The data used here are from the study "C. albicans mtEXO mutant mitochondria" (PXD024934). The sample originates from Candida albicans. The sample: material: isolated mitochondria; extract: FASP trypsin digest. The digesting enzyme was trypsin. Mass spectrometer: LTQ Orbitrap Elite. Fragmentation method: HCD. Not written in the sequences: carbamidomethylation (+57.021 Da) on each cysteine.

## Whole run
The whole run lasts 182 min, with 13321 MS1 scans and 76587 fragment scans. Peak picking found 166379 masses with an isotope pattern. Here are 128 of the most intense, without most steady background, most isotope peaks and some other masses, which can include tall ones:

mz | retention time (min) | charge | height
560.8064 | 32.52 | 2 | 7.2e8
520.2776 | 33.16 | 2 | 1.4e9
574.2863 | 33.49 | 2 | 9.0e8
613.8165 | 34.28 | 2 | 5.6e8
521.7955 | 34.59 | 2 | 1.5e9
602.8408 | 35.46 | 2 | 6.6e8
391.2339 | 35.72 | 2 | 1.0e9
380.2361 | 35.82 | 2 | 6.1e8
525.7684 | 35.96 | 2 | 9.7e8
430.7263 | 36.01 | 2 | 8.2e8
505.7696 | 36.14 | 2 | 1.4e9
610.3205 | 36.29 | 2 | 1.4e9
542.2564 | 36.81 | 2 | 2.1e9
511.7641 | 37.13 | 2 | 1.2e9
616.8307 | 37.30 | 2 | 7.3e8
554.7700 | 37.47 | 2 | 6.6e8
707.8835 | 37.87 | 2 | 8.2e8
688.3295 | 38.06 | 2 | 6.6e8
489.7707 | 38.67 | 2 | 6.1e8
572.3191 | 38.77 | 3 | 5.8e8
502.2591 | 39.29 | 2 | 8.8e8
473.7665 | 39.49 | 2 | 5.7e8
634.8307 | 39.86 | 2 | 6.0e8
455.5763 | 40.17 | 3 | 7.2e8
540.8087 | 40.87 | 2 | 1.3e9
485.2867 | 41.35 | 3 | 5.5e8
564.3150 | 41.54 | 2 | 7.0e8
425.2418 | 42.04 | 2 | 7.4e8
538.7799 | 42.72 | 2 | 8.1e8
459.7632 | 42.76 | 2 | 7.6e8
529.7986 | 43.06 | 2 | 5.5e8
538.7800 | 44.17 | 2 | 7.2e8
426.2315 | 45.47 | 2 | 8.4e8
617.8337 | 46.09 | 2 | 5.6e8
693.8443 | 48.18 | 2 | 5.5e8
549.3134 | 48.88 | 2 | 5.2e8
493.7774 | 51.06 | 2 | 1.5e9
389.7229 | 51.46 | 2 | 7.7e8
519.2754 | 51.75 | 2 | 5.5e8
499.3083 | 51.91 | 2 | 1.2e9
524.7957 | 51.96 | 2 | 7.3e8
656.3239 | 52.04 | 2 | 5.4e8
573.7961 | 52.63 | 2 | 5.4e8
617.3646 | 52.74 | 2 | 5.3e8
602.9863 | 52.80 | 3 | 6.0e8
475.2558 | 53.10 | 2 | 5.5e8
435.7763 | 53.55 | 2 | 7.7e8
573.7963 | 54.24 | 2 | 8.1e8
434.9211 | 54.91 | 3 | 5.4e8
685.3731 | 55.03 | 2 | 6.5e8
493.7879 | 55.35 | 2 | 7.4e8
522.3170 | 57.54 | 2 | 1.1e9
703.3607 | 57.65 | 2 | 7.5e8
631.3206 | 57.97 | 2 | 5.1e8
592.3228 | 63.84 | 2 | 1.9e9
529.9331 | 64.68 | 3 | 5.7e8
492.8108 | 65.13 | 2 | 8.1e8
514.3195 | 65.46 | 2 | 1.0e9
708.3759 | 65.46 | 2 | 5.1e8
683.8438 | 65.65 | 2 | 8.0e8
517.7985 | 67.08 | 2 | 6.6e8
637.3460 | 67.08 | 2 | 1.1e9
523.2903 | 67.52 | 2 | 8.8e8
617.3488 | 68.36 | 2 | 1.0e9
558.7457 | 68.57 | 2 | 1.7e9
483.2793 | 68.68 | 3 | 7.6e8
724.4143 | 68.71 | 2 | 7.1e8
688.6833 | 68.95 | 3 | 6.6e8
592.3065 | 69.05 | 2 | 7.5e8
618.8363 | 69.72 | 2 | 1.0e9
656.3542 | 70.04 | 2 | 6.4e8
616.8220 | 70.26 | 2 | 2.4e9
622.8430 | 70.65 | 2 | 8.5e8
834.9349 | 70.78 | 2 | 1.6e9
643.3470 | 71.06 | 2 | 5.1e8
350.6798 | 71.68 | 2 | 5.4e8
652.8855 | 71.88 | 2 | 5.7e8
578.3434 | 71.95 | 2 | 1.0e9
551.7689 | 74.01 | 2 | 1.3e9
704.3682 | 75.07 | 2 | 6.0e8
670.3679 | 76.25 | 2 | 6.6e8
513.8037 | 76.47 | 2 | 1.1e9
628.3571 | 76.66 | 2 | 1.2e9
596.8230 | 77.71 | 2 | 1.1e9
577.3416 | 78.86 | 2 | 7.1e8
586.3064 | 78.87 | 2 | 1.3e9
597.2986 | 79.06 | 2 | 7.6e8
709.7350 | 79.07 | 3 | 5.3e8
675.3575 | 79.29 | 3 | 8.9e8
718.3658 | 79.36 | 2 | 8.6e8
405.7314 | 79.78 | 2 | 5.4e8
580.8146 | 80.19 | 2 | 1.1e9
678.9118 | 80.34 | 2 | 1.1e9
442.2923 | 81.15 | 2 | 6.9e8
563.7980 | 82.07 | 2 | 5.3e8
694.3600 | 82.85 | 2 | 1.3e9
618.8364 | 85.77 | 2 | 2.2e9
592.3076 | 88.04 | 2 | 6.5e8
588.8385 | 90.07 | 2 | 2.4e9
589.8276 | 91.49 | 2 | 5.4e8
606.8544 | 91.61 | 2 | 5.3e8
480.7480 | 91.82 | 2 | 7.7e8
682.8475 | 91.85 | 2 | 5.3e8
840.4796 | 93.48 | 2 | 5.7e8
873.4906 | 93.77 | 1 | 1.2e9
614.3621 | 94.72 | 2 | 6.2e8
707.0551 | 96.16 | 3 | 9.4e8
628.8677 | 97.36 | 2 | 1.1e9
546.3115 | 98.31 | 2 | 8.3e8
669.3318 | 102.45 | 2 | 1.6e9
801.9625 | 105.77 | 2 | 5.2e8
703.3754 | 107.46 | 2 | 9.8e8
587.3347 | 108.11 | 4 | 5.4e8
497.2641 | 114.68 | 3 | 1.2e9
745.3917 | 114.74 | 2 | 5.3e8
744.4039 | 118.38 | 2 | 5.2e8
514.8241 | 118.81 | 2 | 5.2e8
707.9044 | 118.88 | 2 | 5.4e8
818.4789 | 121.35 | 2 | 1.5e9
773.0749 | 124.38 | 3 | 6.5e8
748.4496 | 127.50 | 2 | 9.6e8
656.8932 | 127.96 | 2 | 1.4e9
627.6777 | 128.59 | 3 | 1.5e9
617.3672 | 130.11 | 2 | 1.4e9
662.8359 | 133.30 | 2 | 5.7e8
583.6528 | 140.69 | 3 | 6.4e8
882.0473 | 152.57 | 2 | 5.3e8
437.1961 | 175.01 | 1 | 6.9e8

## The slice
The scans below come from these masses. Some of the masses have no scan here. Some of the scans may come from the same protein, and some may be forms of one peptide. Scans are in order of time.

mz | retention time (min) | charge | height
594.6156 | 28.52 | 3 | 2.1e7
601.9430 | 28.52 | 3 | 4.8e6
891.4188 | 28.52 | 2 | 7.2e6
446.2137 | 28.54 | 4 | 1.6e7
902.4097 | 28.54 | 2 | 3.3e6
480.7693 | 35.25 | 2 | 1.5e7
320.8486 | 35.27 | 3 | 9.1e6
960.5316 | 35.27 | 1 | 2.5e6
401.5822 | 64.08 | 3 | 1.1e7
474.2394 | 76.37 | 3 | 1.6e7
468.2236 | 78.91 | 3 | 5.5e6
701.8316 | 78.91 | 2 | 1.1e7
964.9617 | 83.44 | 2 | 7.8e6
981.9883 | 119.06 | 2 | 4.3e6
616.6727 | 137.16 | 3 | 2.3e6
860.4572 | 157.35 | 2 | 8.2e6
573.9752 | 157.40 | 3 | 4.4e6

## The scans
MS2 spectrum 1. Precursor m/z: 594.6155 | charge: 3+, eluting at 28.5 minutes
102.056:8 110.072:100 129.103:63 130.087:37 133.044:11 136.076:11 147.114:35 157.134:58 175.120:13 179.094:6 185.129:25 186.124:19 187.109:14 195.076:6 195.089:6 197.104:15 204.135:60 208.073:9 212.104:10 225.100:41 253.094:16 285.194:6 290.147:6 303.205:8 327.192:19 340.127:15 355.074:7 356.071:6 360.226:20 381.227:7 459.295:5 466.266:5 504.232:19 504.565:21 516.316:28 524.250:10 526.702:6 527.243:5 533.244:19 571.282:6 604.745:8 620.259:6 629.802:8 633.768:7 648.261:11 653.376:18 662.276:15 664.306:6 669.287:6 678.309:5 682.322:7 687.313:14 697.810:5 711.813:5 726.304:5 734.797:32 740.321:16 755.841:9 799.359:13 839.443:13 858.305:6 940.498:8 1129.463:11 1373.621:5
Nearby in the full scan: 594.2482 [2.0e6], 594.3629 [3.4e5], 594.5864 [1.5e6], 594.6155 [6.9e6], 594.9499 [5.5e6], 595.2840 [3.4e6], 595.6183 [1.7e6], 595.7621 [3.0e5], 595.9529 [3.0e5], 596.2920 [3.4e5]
Peaks accounted for: 102.06 [imm. E] | 110.07 [imm. H] | 129.10 [y1-H2O] | 130.09 [y1-NH3] | 133.04 [imm. C(cam)] | 147.11 [y1] | 157.13 [a2] | 185.13 [b2] | 186.12 [y2-H2O] | 187.11 [y2-NH3] | 195.09 [int(HG)] | 197.10 [int(SH-CO)] | 204.14 [y2] | 225.10 [int(SH)] | 253.09 [int(HD)] | 285.19 [y3-H2O] | 303.21 [y3] | 327.19 [y7^2+] | 340.13 [int(SHD)] | 360.23 [y4] | 459.30 [y5] | 504.23 [y15^3+] | 504.57 [y15^3+ isotope] | 516.32 [y6] | 524.25 [b5] | 533.24 [y16^3+] | 629.80 [y13^2+] | 633.77 [b12^2+] | 653.38 [y7] | 662.28 [b13^2+] | 664.31 [b7-H2O] | 678.31 [y14-H2O^2+] | 682.32 [b7] | 687.31 [y14^2+] | 711.81 [b14^2+] | 740.32 [b15^2+] | 755.84 [y15^2+] | 799.36 [y16^2+] | 839.44 [y9] | 940.50 [y10] | 1129.46 [b11] | 1373.62 [y14]
Leading candidate: ALSHDGTCTGEHGVGVGK
Posterior probability: 99%
Lower-ranked matches: -

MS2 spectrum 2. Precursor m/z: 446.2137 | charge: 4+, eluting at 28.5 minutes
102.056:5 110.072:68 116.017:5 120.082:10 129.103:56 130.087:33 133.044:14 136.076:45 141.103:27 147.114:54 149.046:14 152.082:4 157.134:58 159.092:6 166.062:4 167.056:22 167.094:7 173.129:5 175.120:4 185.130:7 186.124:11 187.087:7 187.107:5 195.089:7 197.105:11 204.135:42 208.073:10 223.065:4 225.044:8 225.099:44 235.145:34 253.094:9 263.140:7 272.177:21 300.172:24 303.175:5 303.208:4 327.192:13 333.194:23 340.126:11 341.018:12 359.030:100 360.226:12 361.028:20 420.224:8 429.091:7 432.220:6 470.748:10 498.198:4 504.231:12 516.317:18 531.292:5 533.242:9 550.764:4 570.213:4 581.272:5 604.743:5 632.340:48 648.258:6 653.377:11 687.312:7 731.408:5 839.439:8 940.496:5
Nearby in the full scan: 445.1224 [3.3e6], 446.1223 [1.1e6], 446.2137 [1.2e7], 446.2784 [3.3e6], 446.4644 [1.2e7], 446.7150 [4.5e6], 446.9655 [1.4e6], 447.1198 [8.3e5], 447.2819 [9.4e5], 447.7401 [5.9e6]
The same neutral mass as scan 1, at another charge and at about the same time. The peaks in common include scan 1's y6, y7, y7^2+, y9, y10, y14^2+, y15^3+ and y16^3+.
Peaks accounted for: 102.06 [imm. E] | 110.07 [imm. H] | 129.10 [y1-H2O] | 130.09 [y1-NH3] | 133.04 [imm. C(cam)] | 147.11 [y1] | 157.13 [a2] | 185.13 [b2] | 186.12 [y2-H2O] | 187.11 [y2-NH3] | 204.14 [y2] | 303.21 [y3] | 327.19 [y7^2+] | 340.13 [int(SHD)] | 360.23 [y4] | 420.22 [y9^2+] | 470.75 [y10^2+] | 504.23 [y15^3+] | 516.32 [y6] | 533.24 [y16^3+] | 550.76 [y11^2+] | 581.27 [b6] | 653.38 [y7] | 687.31 [y14^2+] | 839.44 [y9] | 940.50 [y10]
Leading candidate: ALSHDGTCTGEHGVGVGK
Posterior probability: 99%
Lower-ranked matches: -

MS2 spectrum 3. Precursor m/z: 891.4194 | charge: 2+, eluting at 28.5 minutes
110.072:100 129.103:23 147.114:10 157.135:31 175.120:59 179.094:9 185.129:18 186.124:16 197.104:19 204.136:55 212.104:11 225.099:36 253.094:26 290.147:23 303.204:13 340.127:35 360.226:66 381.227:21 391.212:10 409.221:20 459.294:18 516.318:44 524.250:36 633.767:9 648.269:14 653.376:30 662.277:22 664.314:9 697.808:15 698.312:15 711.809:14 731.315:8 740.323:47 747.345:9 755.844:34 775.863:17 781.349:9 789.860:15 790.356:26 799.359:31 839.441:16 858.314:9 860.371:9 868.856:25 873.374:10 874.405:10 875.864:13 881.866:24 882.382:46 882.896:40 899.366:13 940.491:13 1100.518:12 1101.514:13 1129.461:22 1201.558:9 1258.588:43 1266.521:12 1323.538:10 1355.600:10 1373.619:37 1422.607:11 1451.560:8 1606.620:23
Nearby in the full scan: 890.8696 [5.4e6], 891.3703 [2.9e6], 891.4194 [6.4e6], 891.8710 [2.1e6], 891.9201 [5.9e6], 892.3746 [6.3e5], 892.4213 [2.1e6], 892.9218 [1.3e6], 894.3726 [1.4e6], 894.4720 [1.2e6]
The same neutral mass as scan 1, at another charge and at about the same time. Shared peaks include that scan's y5, y6, y7, y9, y10, y14, y15^2+ and y16^2+.
Peaks accounted for: 110.07 [imm. H] | 129.10 [y1-H2O] | 147.11 [y1] | 157.14 [a2] | 185.13 [b2] | 186.12 [y2-H2O] | 197.10 [int(SH-CO)] | 204.14 [y2] | 225.10 [int(SH)] | 253.09 [int(HD)] | 303.20 [y3] | 340.13 [int(SHD)] | 360.23 [y4] | 381.23 [a4] | 391.21 [b4-H2O] | 409.22 [b4] | 459.29 [y5] | 516.32 [y6] | 524.25 [b5] | 633.77 [b12^2+] | 653.38 [y7] | 662.28 [b13^2+] | 664.31 [b7-H2O] | 711.81 [b14^2+] | 731.32 [b15-H2O^2+] | 740.32 [b15^2+] | 755.84 [y15^2+] | 789.86 [b16^2+] | 790.36 [y16-H2O^2+] | 799.36 [y16^2+] | 839.44 [y9] | 882.90 [p-NH3^2+] | 940.49 [y10] | 1100.52 [y11] | 1101.51 [y11 isotope] | 1129.46 [b11] | 1201.56 [y12] | 1258.59 [y13] | 1266.52 [b12] | 1323.54 [b13] | 1355.60 [y14-H2O] | 1373.62 [y14] | 1422.61 [b14]
Leading candidate: ALSHDGTCTGEHGVGVGK
Posterior probability: 99%
Lower-ranked matches: -

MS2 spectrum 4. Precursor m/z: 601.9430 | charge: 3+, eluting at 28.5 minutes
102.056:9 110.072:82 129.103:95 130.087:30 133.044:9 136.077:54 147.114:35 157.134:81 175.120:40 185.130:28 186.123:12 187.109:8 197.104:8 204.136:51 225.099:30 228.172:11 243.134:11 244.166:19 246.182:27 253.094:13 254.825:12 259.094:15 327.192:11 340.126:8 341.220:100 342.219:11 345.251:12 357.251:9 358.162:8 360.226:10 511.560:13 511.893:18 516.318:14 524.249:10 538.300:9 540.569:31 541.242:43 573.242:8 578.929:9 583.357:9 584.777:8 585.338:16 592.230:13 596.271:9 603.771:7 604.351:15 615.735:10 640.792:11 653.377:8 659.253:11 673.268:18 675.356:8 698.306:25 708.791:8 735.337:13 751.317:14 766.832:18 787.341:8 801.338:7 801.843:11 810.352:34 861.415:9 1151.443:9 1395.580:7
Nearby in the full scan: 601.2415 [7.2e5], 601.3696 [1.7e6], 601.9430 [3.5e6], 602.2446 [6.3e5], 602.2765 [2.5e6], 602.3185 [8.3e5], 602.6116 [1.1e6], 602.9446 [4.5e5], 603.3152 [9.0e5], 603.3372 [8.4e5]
Compared with scan 2, the neutral mass is about 21.98 Da heavier. Shared peaks include that scan's b2, y1, y2, y4, y6, y7 and y7^2+. Moved by the same mass, divided by the ion's charge: scan 2's y14^2+ to 698.31, y15^3+ to 511.56, y16^3+ to 540.57.
Peaks accounted for: 110.07 [imm. H] | 129.10 [y1-H2O] | 130.09 [y1-NH3] | 133.04 [imm. C(cam)] | 147.11 [y1] | 157.13 [a2] | 185.13 [b2] | 186.12 [y2-H2O] | 187.11 [y2-NH3] | 197.10 [int(SH-CO)] | 204.14 [y2] | 225.10 [int(SH)] | 244.17 [a3] | 253.09 [int(HD)] | 327.19 [y7^2+] | 340.13 [int(SHD)] | 360.23 [y4] | 511.56 [y15^3+] | 511.89 [y15^3+ isotope] | 516.32 [y6] | 524.25 [b5] | 540.57 [y16^3+] | 596.27 [p-NH3^3+] | 603.77 [y12-NH3^2+] | 640.79 [y13^2+] | 653.38 [y7] | 673.27 [b13^2+] | 698.31 [y14^2+] | 751.32 [b15^2+] | 766.83 [y15^2+] | 801.34 [y16-H2O^2+] | 801.84 [y16-NH3^2+] | 810.35 [y16^2+] | 1151.44 [b11]
Leading candidate: ALSHDGTCTGEHGVGVGK + a sodium ion in place of a proton (+21.982 Da) (site open)
Posterior probability: 90%
Lower-ranked matches: -

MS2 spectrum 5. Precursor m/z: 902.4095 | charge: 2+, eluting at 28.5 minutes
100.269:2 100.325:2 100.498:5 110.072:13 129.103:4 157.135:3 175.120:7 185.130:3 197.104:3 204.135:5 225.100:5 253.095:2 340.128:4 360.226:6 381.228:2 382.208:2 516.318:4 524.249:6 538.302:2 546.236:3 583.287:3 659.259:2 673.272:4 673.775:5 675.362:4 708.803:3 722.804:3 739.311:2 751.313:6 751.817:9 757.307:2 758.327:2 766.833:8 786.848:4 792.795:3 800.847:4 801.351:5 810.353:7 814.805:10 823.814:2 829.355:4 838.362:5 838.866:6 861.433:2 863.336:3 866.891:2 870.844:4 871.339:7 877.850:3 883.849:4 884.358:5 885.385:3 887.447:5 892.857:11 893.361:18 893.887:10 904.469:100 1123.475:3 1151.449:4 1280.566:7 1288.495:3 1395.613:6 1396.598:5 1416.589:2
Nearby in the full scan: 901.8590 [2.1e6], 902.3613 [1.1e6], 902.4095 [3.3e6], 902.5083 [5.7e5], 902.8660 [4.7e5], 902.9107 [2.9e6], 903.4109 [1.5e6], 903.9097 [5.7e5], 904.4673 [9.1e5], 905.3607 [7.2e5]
The same neutral mass as scan 4, in a different charge state and at about the same time. The peaks in common include scan 4's b11, b13^2+, b15^2+, y2, y4, y6, y15^2+ and y16^2+.
Peaks accounted for: 110.07 [imm. H] | 129.10 [y1-H2O] | 157.14 [a2] | 185.13 [b2] | 204.14 [y2] | 340.13 [int(SHD)] | 360.23 [y4] | 516.32 [y6] | 524.25 [b5] | 673.27 [b13^2+] | 673.78 [b13^2+ isotope] | 722.80 [b14^2+] | 751.31 [b15^2+] | 751.82 [b15^2+ isotope] | 758.33 [y15-NH3^2+] | 766.83 [y15^2+] | 800.85 [b16^2+] | 801.35 [y16-H2O^2+] | 810.35 [y16^2+] | 829.36 [b17^2+] | 861.43 [y9] | 866.89 [y17^2+] | 893.89 [p-NH3^2+] | 1151.45 [b11] | 1280.57 [y13] | 1288.50 [b12] | 1395.61 [y14]
Leading candidate: ALSHDGTCTGEHGVGVGK and a sodium ion in place of a proton (+21.982 Da), position not fixed by the fragments
Posterior probability: 90%
Lower-ranked matches: -

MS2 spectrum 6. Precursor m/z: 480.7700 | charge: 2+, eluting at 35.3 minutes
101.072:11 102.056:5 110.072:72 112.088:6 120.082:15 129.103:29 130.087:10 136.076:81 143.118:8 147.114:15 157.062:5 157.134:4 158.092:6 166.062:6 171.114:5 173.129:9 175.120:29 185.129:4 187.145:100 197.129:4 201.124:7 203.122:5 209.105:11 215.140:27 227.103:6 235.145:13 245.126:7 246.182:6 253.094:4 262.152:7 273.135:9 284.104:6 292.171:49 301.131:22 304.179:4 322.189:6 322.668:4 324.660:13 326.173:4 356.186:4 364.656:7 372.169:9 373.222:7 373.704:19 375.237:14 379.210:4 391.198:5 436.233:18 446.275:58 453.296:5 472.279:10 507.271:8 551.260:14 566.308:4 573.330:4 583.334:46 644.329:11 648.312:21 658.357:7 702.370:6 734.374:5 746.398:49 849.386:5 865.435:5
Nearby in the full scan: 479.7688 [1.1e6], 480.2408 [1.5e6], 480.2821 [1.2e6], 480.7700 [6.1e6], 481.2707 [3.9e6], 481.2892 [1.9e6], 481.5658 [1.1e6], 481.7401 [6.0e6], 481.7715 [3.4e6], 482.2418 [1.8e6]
Peaks accounted for: 110.07 [imm. H] | 112.09 [imm. R-NH3] | 136.08 [imm. Y] | 157.13 [int(AL-CO)] | 158.09 [y1-NH3] | 173.13 [int(LS-CO)] | 175.12 [y1] | 185.13 [int(AL)] | 187.15 [a2] | 197.13 [b2-H2O] | 201.12 [int(LS)] | 209.11 [int(HA)] | 215.14 [b2] | 245.13 [y2-NH3] | 262.15 [y2] | 273.14 [int(YH-CO)] | 292.17 [y5^2+] | 301.13 [int(YH)] | 322.19 [int(HAL)] | 372.17 [int(YHA)] | 373.70 [y6^2+] | 375.24 [y3] | 446.28 [y4] | 566.31 [y5-NH3] | 583.33 [y5] | 746.40 [y6]
Leading candidate: TLYHALSR
Posterior probability: 99%
Lower-ranked matches: -

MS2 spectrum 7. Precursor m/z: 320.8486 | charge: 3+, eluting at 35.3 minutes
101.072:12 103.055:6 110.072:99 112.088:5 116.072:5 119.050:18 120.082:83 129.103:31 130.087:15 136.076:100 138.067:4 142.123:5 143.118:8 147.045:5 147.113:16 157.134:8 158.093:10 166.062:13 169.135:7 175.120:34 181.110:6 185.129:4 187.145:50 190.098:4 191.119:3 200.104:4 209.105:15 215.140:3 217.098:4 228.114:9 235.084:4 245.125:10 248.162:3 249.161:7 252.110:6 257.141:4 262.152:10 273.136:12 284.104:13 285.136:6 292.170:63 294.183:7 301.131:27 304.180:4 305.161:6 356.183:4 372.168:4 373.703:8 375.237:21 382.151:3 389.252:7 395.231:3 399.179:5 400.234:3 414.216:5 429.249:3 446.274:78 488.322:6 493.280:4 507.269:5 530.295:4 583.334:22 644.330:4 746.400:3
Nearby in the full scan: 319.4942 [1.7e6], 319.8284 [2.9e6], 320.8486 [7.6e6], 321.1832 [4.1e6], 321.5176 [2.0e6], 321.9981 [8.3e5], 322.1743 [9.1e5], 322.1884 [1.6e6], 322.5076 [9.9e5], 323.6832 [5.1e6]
Same neutral mass as scan 6, at another charge and at about the same time. Shared peaks include that scan's y1, y2, y3, y4, y5, y5^2+, y6 and y6^2+.
Peaks accounted for: 110.07 [imm. H] | 112.09 [imm. R-NH3] | 136.08 [imm. Y] | 157.13 [int(AL-CO)] | 158.09 [y1-NH3] | 175.12 [y1] | 181.11 [int(HA-CO)] | 185.13 [int(AL)] | 187.15 [a2] | 209.11 [int(HA)] | 215.14 [b2] | 245.13 [y2-NH3] | 262.15 [y2] | 273.14 [int(YH-CO)] | 292.17 [y5^2+] | 301.13 [int(YH)] | 372.17 [int(YHA)] | 373.70 [y6^2+] | 375.24 [y3] | 414.22 [int(LYH)] | 429.25 [y4-NH3] | 446.27 [y4] | 583.33 [y5] | 746.40 [y6]
Leading candidate: TLYHALSR
Posterior probability: 99%
Lower-ranked matches: -

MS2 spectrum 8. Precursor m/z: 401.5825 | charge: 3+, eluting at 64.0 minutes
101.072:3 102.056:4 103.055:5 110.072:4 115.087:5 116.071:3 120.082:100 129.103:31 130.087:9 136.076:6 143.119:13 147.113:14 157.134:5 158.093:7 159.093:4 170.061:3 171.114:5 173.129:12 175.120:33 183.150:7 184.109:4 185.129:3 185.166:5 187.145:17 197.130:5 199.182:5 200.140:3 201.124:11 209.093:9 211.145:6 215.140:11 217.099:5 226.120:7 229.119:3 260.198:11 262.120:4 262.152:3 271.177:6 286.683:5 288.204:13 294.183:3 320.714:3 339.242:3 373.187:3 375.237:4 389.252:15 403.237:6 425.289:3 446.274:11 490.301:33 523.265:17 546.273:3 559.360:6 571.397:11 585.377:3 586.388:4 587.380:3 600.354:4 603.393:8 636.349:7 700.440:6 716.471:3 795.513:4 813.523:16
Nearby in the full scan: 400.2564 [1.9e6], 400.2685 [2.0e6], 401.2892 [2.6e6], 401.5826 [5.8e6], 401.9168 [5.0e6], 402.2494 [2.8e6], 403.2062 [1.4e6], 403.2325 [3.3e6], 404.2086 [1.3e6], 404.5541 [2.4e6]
Peaks accounted for: 120.08 [imm. F] | 158.09 [y1-NH3] | 175.12 [y1] | 183.15 [int(PL-CO)] | 187.15 [int(LT-CO)] | 197.13 [int(LT-H2O)] | 211.15 [int(PL)] | 215.14 [int(LT)] | 262.12 [b2] | 271.18 [y2-NH3] | 288.20 [y2] | 339.24 [int(KPL)] | 373.19 [b3-NH3] | 389.25 [y3] | 490.30 [y4] | 585.38 [y5-H2O] | 600.35 [b5] | 716.47 [y6] | 795.51 [y7-H2O] | 813.52 [y7]
Leading candidate: FNKPLLTTLR
Posterior probability: 99%
Lower-ranked matches: -

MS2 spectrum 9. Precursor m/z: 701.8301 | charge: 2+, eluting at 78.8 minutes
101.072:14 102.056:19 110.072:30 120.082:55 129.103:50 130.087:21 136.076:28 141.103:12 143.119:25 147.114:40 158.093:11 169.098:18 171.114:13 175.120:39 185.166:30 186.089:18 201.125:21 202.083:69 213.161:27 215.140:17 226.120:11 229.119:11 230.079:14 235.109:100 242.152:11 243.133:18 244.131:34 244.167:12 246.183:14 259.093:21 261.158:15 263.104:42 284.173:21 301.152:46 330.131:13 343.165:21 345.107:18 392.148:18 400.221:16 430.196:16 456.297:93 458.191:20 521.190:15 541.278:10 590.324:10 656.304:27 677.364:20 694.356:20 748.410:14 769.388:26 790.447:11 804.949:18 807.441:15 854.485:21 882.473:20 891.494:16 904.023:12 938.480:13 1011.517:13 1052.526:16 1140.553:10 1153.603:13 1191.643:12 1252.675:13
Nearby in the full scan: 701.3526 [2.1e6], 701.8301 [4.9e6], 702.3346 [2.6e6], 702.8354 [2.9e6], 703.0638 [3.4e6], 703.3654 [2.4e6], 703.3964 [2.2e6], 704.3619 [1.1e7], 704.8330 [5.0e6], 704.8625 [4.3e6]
Peaks accounted for: 101.07 [imm. Q] | 102.06 [imm. E] | 110.07 [imm. H] | 120.08 [imm. F] | 129.10 [y1-H2O] | 130.09 [y1-NH3] | 147.11 [y1] | 235.11 [a2] | 263.10 [b2] | 284.17 [y2] | 392.15 [b3] | 521.19 [b4] | 541.28 [y4] | 656.30 [y5] | 769.39 [y6] | 882.47 [y7] | 1011.52 [y8] | 1140.55 [y9]
Leading candidate: DFEELIDEQHK
Posterior probability: 99%
Lower-ranked matches: -

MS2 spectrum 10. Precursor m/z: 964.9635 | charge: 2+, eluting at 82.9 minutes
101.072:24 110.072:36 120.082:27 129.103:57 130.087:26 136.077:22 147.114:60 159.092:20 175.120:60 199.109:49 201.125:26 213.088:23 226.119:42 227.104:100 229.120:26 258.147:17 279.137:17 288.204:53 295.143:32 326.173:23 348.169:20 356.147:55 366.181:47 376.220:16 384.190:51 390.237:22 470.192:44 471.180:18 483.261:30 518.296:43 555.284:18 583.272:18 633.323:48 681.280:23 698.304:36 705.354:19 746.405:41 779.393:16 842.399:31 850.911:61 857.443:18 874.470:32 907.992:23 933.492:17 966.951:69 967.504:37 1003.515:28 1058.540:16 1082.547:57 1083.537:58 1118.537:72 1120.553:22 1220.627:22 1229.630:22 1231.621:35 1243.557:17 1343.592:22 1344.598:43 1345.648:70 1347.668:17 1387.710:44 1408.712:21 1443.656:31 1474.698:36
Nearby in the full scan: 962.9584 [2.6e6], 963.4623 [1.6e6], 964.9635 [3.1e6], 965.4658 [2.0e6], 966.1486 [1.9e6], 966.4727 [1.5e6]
Peaks accounted for: 101.07 [imm. Q] | 129.10 [y1-H2O] | 130.09 [y1-NH3] | 147.11 [y1] | 201.13 [a2] | 229.12 [b2] | 326.17 [b3] | 356.15 [int(PEE)] | 390.24 [y4] | 470.19 [int(PEEN)] | 518.30 [y5] | 583.27 [int(PEENL)] | 633.32 [y6] | 681.28 [b6-NH3] | 698.30 [b6] | 746.41 [y7] | 842.40 [y15-NH3^2+] | 850.91 [y15^2+] | 857.44 [y8-NH3] | 874.47 [y8] | 1003.52 [y9] | 1118.54 [y10] | 1231.62 [y11] | 1474.70 [y13]
Leading candidate: IDPEENLDEQLDQGSVK
Posterior probability: 99%
Lower-ranked matches: -

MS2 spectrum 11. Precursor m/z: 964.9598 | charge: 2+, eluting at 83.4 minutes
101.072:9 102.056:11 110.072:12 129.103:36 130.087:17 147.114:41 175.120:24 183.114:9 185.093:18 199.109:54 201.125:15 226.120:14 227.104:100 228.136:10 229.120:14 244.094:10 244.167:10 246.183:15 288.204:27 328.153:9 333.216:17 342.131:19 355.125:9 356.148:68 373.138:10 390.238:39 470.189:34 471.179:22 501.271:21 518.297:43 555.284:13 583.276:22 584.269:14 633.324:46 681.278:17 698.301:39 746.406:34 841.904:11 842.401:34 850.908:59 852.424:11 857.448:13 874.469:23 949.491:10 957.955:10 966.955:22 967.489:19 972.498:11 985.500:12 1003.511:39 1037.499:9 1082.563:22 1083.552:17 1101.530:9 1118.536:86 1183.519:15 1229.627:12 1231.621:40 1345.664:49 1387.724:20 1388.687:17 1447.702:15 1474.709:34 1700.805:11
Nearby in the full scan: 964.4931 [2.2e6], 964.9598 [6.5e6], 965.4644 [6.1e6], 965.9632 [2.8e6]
Same precursor as scan 10. Recurring here: scan 10's y6, y7, y8, y9, y10, y11, y13 and y15^2+.
Peaks accounted for: 101.07 [imm. Q] | 102.06 [imm. E] | 129.10 [y1-H2O] | 130.09 [y1-NH3] | 147.11 [y1] | 199.11 [int(PE-CO)] | 201.13 [a2] | 227.10 [int(PE)] | 228.14 [int(NL)] | 229.12 [b2] | 244.09 [int(EN)] | 246.18 [y2] | 333.22 [y3] | 342.13 [int(DPE)] | 355.13 [int(EEN-H2O)] | 356.15 [int(PEE)] | 373.14 [int(EEN)] | 390.24 [y4] | 470.19 [int(PEEN)] | 501.27 [y5-NH3] | 518.30 [y5] | 583.28 [int(PEENL)] | 633.32 [y6] | 681.28 [b6-NH3] | 698.30 [b6] | 746.41 [y7] | 841.90 [y15-H2O^2+] | 842.40 [y15-NH3^2+] | 850.91 [y15^2+] | 857.45 [y8-NH3] | 874.47 [y8] | 985.50 [y9-H2O] | 1003.51 [y9] | 1118.54 [y10] | 1183.52 [b10] | 1231.62 [y11] | 1345.66 [y12] | 1474.71 [y13] | 1700.81 [y15]
Leading candidate: IDPEENLDEQLDQGSVK
Posterior probability: 99%
Lower-ranked matches: -

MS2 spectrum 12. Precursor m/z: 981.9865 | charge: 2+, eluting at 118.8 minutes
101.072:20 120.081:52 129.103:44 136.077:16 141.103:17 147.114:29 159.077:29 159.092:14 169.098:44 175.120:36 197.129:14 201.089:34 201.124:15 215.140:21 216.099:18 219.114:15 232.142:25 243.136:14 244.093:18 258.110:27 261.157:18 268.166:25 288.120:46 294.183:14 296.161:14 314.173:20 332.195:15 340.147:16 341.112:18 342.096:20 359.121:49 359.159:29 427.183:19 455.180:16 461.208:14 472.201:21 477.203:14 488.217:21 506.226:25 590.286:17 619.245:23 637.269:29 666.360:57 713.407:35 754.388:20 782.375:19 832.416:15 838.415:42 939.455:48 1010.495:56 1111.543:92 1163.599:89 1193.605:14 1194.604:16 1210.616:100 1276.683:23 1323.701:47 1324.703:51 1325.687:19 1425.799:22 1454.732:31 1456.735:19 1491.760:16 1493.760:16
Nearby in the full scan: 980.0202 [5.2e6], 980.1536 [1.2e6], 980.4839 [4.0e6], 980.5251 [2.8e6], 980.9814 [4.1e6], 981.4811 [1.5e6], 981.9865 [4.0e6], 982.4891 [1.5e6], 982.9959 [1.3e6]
Peaks accounted for: 101.07 [a1] | 129.10 [y1-H2O] | 136.08 [imm. Y] | 147.11 [y1] | 216.10 [a2] | 244.09 [b2] | 261.16 [y2] | 296.16 [int(ELA-H2O)] | 314.17 [int(ELA)] | 332.20 [y3] | 341.11 [b3-H2O] | 342.10 [b3-NH3] | 359.12 [b3] | 455.18 [b4-NH3] | 472.20 [b4] | 477.20 [int(PSEY)] | 590.29 [int(PSEYI)] | 782.38 [b7-H2O] | 1163.60 [y10] | 1276.68 [y11] | 1491.76 [y13]
Leading candidate: QDDISQLPSEYIELANK
Posterior probability: 90%
Lower-ranked matches: -
Likely co-fragmented peptide: TGEAFMIVTATGDSTFVGR/2 at m/z 980.48, with 159.08 [b2] | 175.12 [y1] | 232.14 [y2] | 288.12 [b3] | 359.16 [b4] | 506.23 [b5] | 637.27 [b6] | 666.36 [y6] | 939.46 [y9] | 1010.50 [y10] | 1111.54 [y11] | 1210.62 [y12] | 1323.70 [y13] | 1454.73 [y14]

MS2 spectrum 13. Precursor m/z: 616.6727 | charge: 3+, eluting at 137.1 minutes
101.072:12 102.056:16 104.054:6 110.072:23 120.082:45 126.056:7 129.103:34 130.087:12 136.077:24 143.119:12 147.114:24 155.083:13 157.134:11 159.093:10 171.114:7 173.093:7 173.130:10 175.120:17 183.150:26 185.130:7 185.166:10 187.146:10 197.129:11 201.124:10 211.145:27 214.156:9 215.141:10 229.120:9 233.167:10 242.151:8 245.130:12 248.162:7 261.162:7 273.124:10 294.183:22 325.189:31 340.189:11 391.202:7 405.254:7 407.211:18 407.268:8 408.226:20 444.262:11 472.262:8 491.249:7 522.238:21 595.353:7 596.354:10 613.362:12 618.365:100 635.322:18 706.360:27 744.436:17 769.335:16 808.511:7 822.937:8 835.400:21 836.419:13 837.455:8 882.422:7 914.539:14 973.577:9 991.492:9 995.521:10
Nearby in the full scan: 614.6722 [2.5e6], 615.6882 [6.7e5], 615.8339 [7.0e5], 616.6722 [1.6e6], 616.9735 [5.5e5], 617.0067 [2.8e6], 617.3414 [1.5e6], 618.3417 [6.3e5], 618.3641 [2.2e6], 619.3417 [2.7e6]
Peaks accounted for: 102.06 [imm. E] | 104.05 [imm. M] | 136.08 [imm. Y] | 175.12 [y1] | 340.19 [int(PLE)] | 405.25 [b3] | 407.21 [y3] | 522.24 [y4] | 635.32 [y5] | 706.36 [y6] | 744.44 [b6] | 835.40 [y7] | 837.46 [b15^2+] | 914.54 [b8] | 991.49 [y9]
Leading candidate: KYLPLELGVEAIDTMR
Posterior probability: 99%
Lower-ranked matches: -

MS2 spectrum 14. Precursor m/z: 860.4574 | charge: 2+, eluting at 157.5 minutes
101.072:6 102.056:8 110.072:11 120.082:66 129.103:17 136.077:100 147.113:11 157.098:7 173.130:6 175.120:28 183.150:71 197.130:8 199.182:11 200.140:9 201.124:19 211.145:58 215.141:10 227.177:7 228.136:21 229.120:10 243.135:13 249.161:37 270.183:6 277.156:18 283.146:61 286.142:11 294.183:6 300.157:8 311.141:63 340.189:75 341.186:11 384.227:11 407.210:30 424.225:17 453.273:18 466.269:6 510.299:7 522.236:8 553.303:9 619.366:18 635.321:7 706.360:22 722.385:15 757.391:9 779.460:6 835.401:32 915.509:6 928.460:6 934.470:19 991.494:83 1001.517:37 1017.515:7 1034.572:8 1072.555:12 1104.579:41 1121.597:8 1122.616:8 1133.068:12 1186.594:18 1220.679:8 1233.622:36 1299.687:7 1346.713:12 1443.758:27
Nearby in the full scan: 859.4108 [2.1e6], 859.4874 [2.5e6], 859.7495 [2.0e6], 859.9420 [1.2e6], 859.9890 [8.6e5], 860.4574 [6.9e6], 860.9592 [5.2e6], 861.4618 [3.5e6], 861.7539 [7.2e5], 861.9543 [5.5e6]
Relative to scan 13, the neutral mass is about 128.10 Da lighter. Shared peaks include that scan's y1, y3, y4, y5, y6, y7 and y9. Moved by the same mass: that scan's b3 to 277.16 (b2 here).
Peaks accounted for: 102.06 [imm. E] | 136.08 [imm. Y] | 175.12 [y1] | 249.16 [a2] | 270.18 [int(LGV)] | 277.16 [b2] | 286.14 [int(GVE)] | 300.16 [int(ELG)] | 340.19 [int(PLE)] | 407.21 [y3] | 453.27 [int(LPLE)] | 510.30 [int(PLELG)] | 522.24 [y4] | 635.32 [y5] | 706.36 [y6] | 722.39 [y13^2+] | 835.40 [y7] | 934.47 [y8] | 991.49 [y9] | 1104.58 [y10] | 1233.62 [y11] | 1346.71 [y12] | 1443.76 [y13]
Leading candidate: YLPLELGVEAIDTMR
Posterior probability: 99%
Lower-ranked matches: -

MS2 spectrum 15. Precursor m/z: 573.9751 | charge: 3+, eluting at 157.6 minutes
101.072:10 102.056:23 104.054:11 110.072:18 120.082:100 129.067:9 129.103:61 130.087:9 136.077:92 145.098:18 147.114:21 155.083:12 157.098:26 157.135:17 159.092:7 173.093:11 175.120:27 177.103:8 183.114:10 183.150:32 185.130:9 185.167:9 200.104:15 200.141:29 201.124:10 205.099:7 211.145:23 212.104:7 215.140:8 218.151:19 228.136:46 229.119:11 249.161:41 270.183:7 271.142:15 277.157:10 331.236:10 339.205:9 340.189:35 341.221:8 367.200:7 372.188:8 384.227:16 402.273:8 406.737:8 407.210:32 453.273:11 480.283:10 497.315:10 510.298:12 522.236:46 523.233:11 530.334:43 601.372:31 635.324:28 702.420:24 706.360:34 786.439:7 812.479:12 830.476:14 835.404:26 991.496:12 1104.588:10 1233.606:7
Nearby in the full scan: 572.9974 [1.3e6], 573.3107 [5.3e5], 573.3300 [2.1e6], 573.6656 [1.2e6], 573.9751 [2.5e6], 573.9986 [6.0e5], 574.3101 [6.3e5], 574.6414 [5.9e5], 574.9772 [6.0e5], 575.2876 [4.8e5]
Same neutral mass as scan 14, in a different charge state and at about the same time. The peaks in common include that scan's y1, y3, y4, y5, y6, y7, y9 and y10.
Peaks accounted for: 102.06 [imm. E] | 104.05 [imm. M] | 136.08 [imm. Y] | 175.12 [y1] | 249.16 [a2] | 277.16 [b2] | 340.19 [int(PLE)] | 407.21 [y3] | 453.27 [int(LPLE)] | 510.30 [int(PLELG)] | 522.24 [y4] | 635.32 [y5] | 706.36 [y6] | 786.44 [b7] | 835.40 [y7] | 991.50 [y9] | 1104.59 [y10]
Leading candidate: YLPLELGVEAIDTMR
Posterior probability: 99%
Lower-ranked matches: -
Likely co-fragmented peptide: GVINIVSGFGATAGAAIAK/3 at m/z 573.00, with 147.11 [y1] | 157.10 [b2] | 218.15 [y2] | 270.18 [b3] | 331.24 [y3] | 384.23 [b4] | 402.27 [y4] | 497.32 [b5] | 530.33 [y6] | 601.37 [y7] | 702.42 [y8] | 830.48 [y10]

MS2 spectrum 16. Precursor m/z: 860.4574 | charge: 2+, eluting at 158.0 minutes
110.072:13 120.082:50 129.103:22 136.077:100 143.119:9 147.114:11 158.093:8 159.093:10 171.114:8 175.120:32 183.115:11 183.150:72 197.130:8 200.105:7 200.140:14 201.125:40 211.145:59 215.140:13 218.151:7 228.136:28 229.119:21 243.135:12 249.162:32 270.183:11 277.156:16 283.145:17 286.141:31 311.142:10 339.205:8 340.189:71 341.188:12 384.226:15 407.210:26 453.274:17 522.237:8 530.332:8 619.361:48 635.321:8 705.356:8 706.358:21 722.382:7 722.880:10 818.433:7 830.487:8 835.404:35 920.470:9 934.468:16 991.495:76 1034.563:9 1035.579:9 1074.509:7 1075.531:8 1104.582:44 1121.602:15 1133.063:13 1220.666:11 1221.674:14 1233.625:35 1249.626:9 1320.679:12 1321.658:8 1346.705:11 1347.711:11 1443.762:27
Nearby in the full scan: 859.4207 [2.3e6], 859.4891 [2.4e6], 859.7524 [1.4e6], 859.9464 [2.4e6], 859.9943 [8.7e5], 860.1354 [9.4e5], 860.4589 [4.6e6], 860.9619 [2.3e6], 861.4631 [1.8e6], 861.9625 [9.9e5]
The same precursor as scan 14. The peaks in common include that scan's y7, y8, y9, y10, y11, y12, y13 and y13^2+.
Peaks accounted for: 136.08 [imm. Y] | 158.09 [y1-NH3] | 175.12 [y1] | 249.16 [a2] | 270.18 [int(LGV)] | 277.16 [b2] | 340.19 [int(PLE)] | 407.21 [y3] | 453.27 [int(LPLE)] | 522.24 [y4] | 635.32 [y5] | 706.36 [y6] | 722.38 [y13^2+] | 722.88 [y13^2+ isotope] | 835.40 [y7] | 934.47 [y8] | 991.50 [y9] | 1104.58 [y10] | 1233.63 [y11] | 1346.71 [y12] | 1347.71 [y12 isotope] | 1443.76 [y13]
Leading candidate: YLPLELGVEAIDTMR
Posterior probability: 99%
Lower-ranked matches: -
Likely co-fragmented peptide: DLGIASELWDPSFIR/2 at m/z 859.95, with 229.12 [b2] | 286.14 [b3] | 619.36 [y5] | 920.47 [y7] | 1249.63 [y10]

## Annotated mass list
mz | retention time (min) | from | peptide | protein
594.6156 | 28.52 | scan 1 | ALSHDGTCTGEHGVGVGK | DLD1
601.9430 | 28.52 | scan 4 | ALSHDGTCTGEHGVGVGK, carrying a sodium ion in place of a proton (+21.982 Da) at an undetermined site | DLD1
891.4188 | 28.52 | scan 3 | ALSHDGTCTGEHGVGVGK | DLD1
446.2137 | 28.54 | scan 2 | ALSHDGTCTGEHGVGVGK | DLD1
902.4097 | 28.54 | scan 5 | ALSHDGTCTGEHGVGVGK plus a sodium ion in place of a proton (+21.982 Da), site not determined | DLD1
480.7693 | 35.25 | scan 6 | TLYHALSR | GVP36
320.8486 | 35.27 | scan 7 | TLYHALSR | GVP36
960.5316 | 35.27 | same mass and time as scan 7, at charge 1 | TLYHALSR | GVP36
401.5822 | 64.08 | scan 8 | FNKPLLTTLR | GVP36
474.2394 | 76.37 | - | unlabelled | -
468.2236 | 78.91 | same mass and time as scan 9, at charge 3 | DFEELIDEQHK | GVP36
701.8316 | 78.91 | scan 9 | DFEELIDEQHK | GVP36
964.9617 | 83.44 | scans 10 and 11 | IDPEENLDEQLDQGSVK | DLD1
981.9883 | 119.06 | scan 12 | QDDISQLPSEYIELANK | GVP36
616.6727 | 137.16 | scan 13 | KYLPLELGVEAIDTMR | DLD1
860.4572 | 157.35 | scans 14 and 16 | YLPLELGVEAIDTMR | DLD1
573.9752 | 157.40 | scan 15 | YLPLELGVEAIDTMR | DLD1

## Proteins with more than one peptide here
- Scans 1, 2, 3, 4, 5, 10, 11, 13, 14, 15 and 16: 4 peptides of D-lactate dehydrogenase (cytochrome) (DLD1, A0A1D8PGR9). These scans cover residues 505-522, 524-539 and 559-575 of its 584 residues.
- Scans 6, 7, 8, 9 and 12: 4 peptides of Gvp36p (GVP36, Q5A473). These scans cover residues 47-63, 136-143, 188-197 and 295-305 of its 321 residues.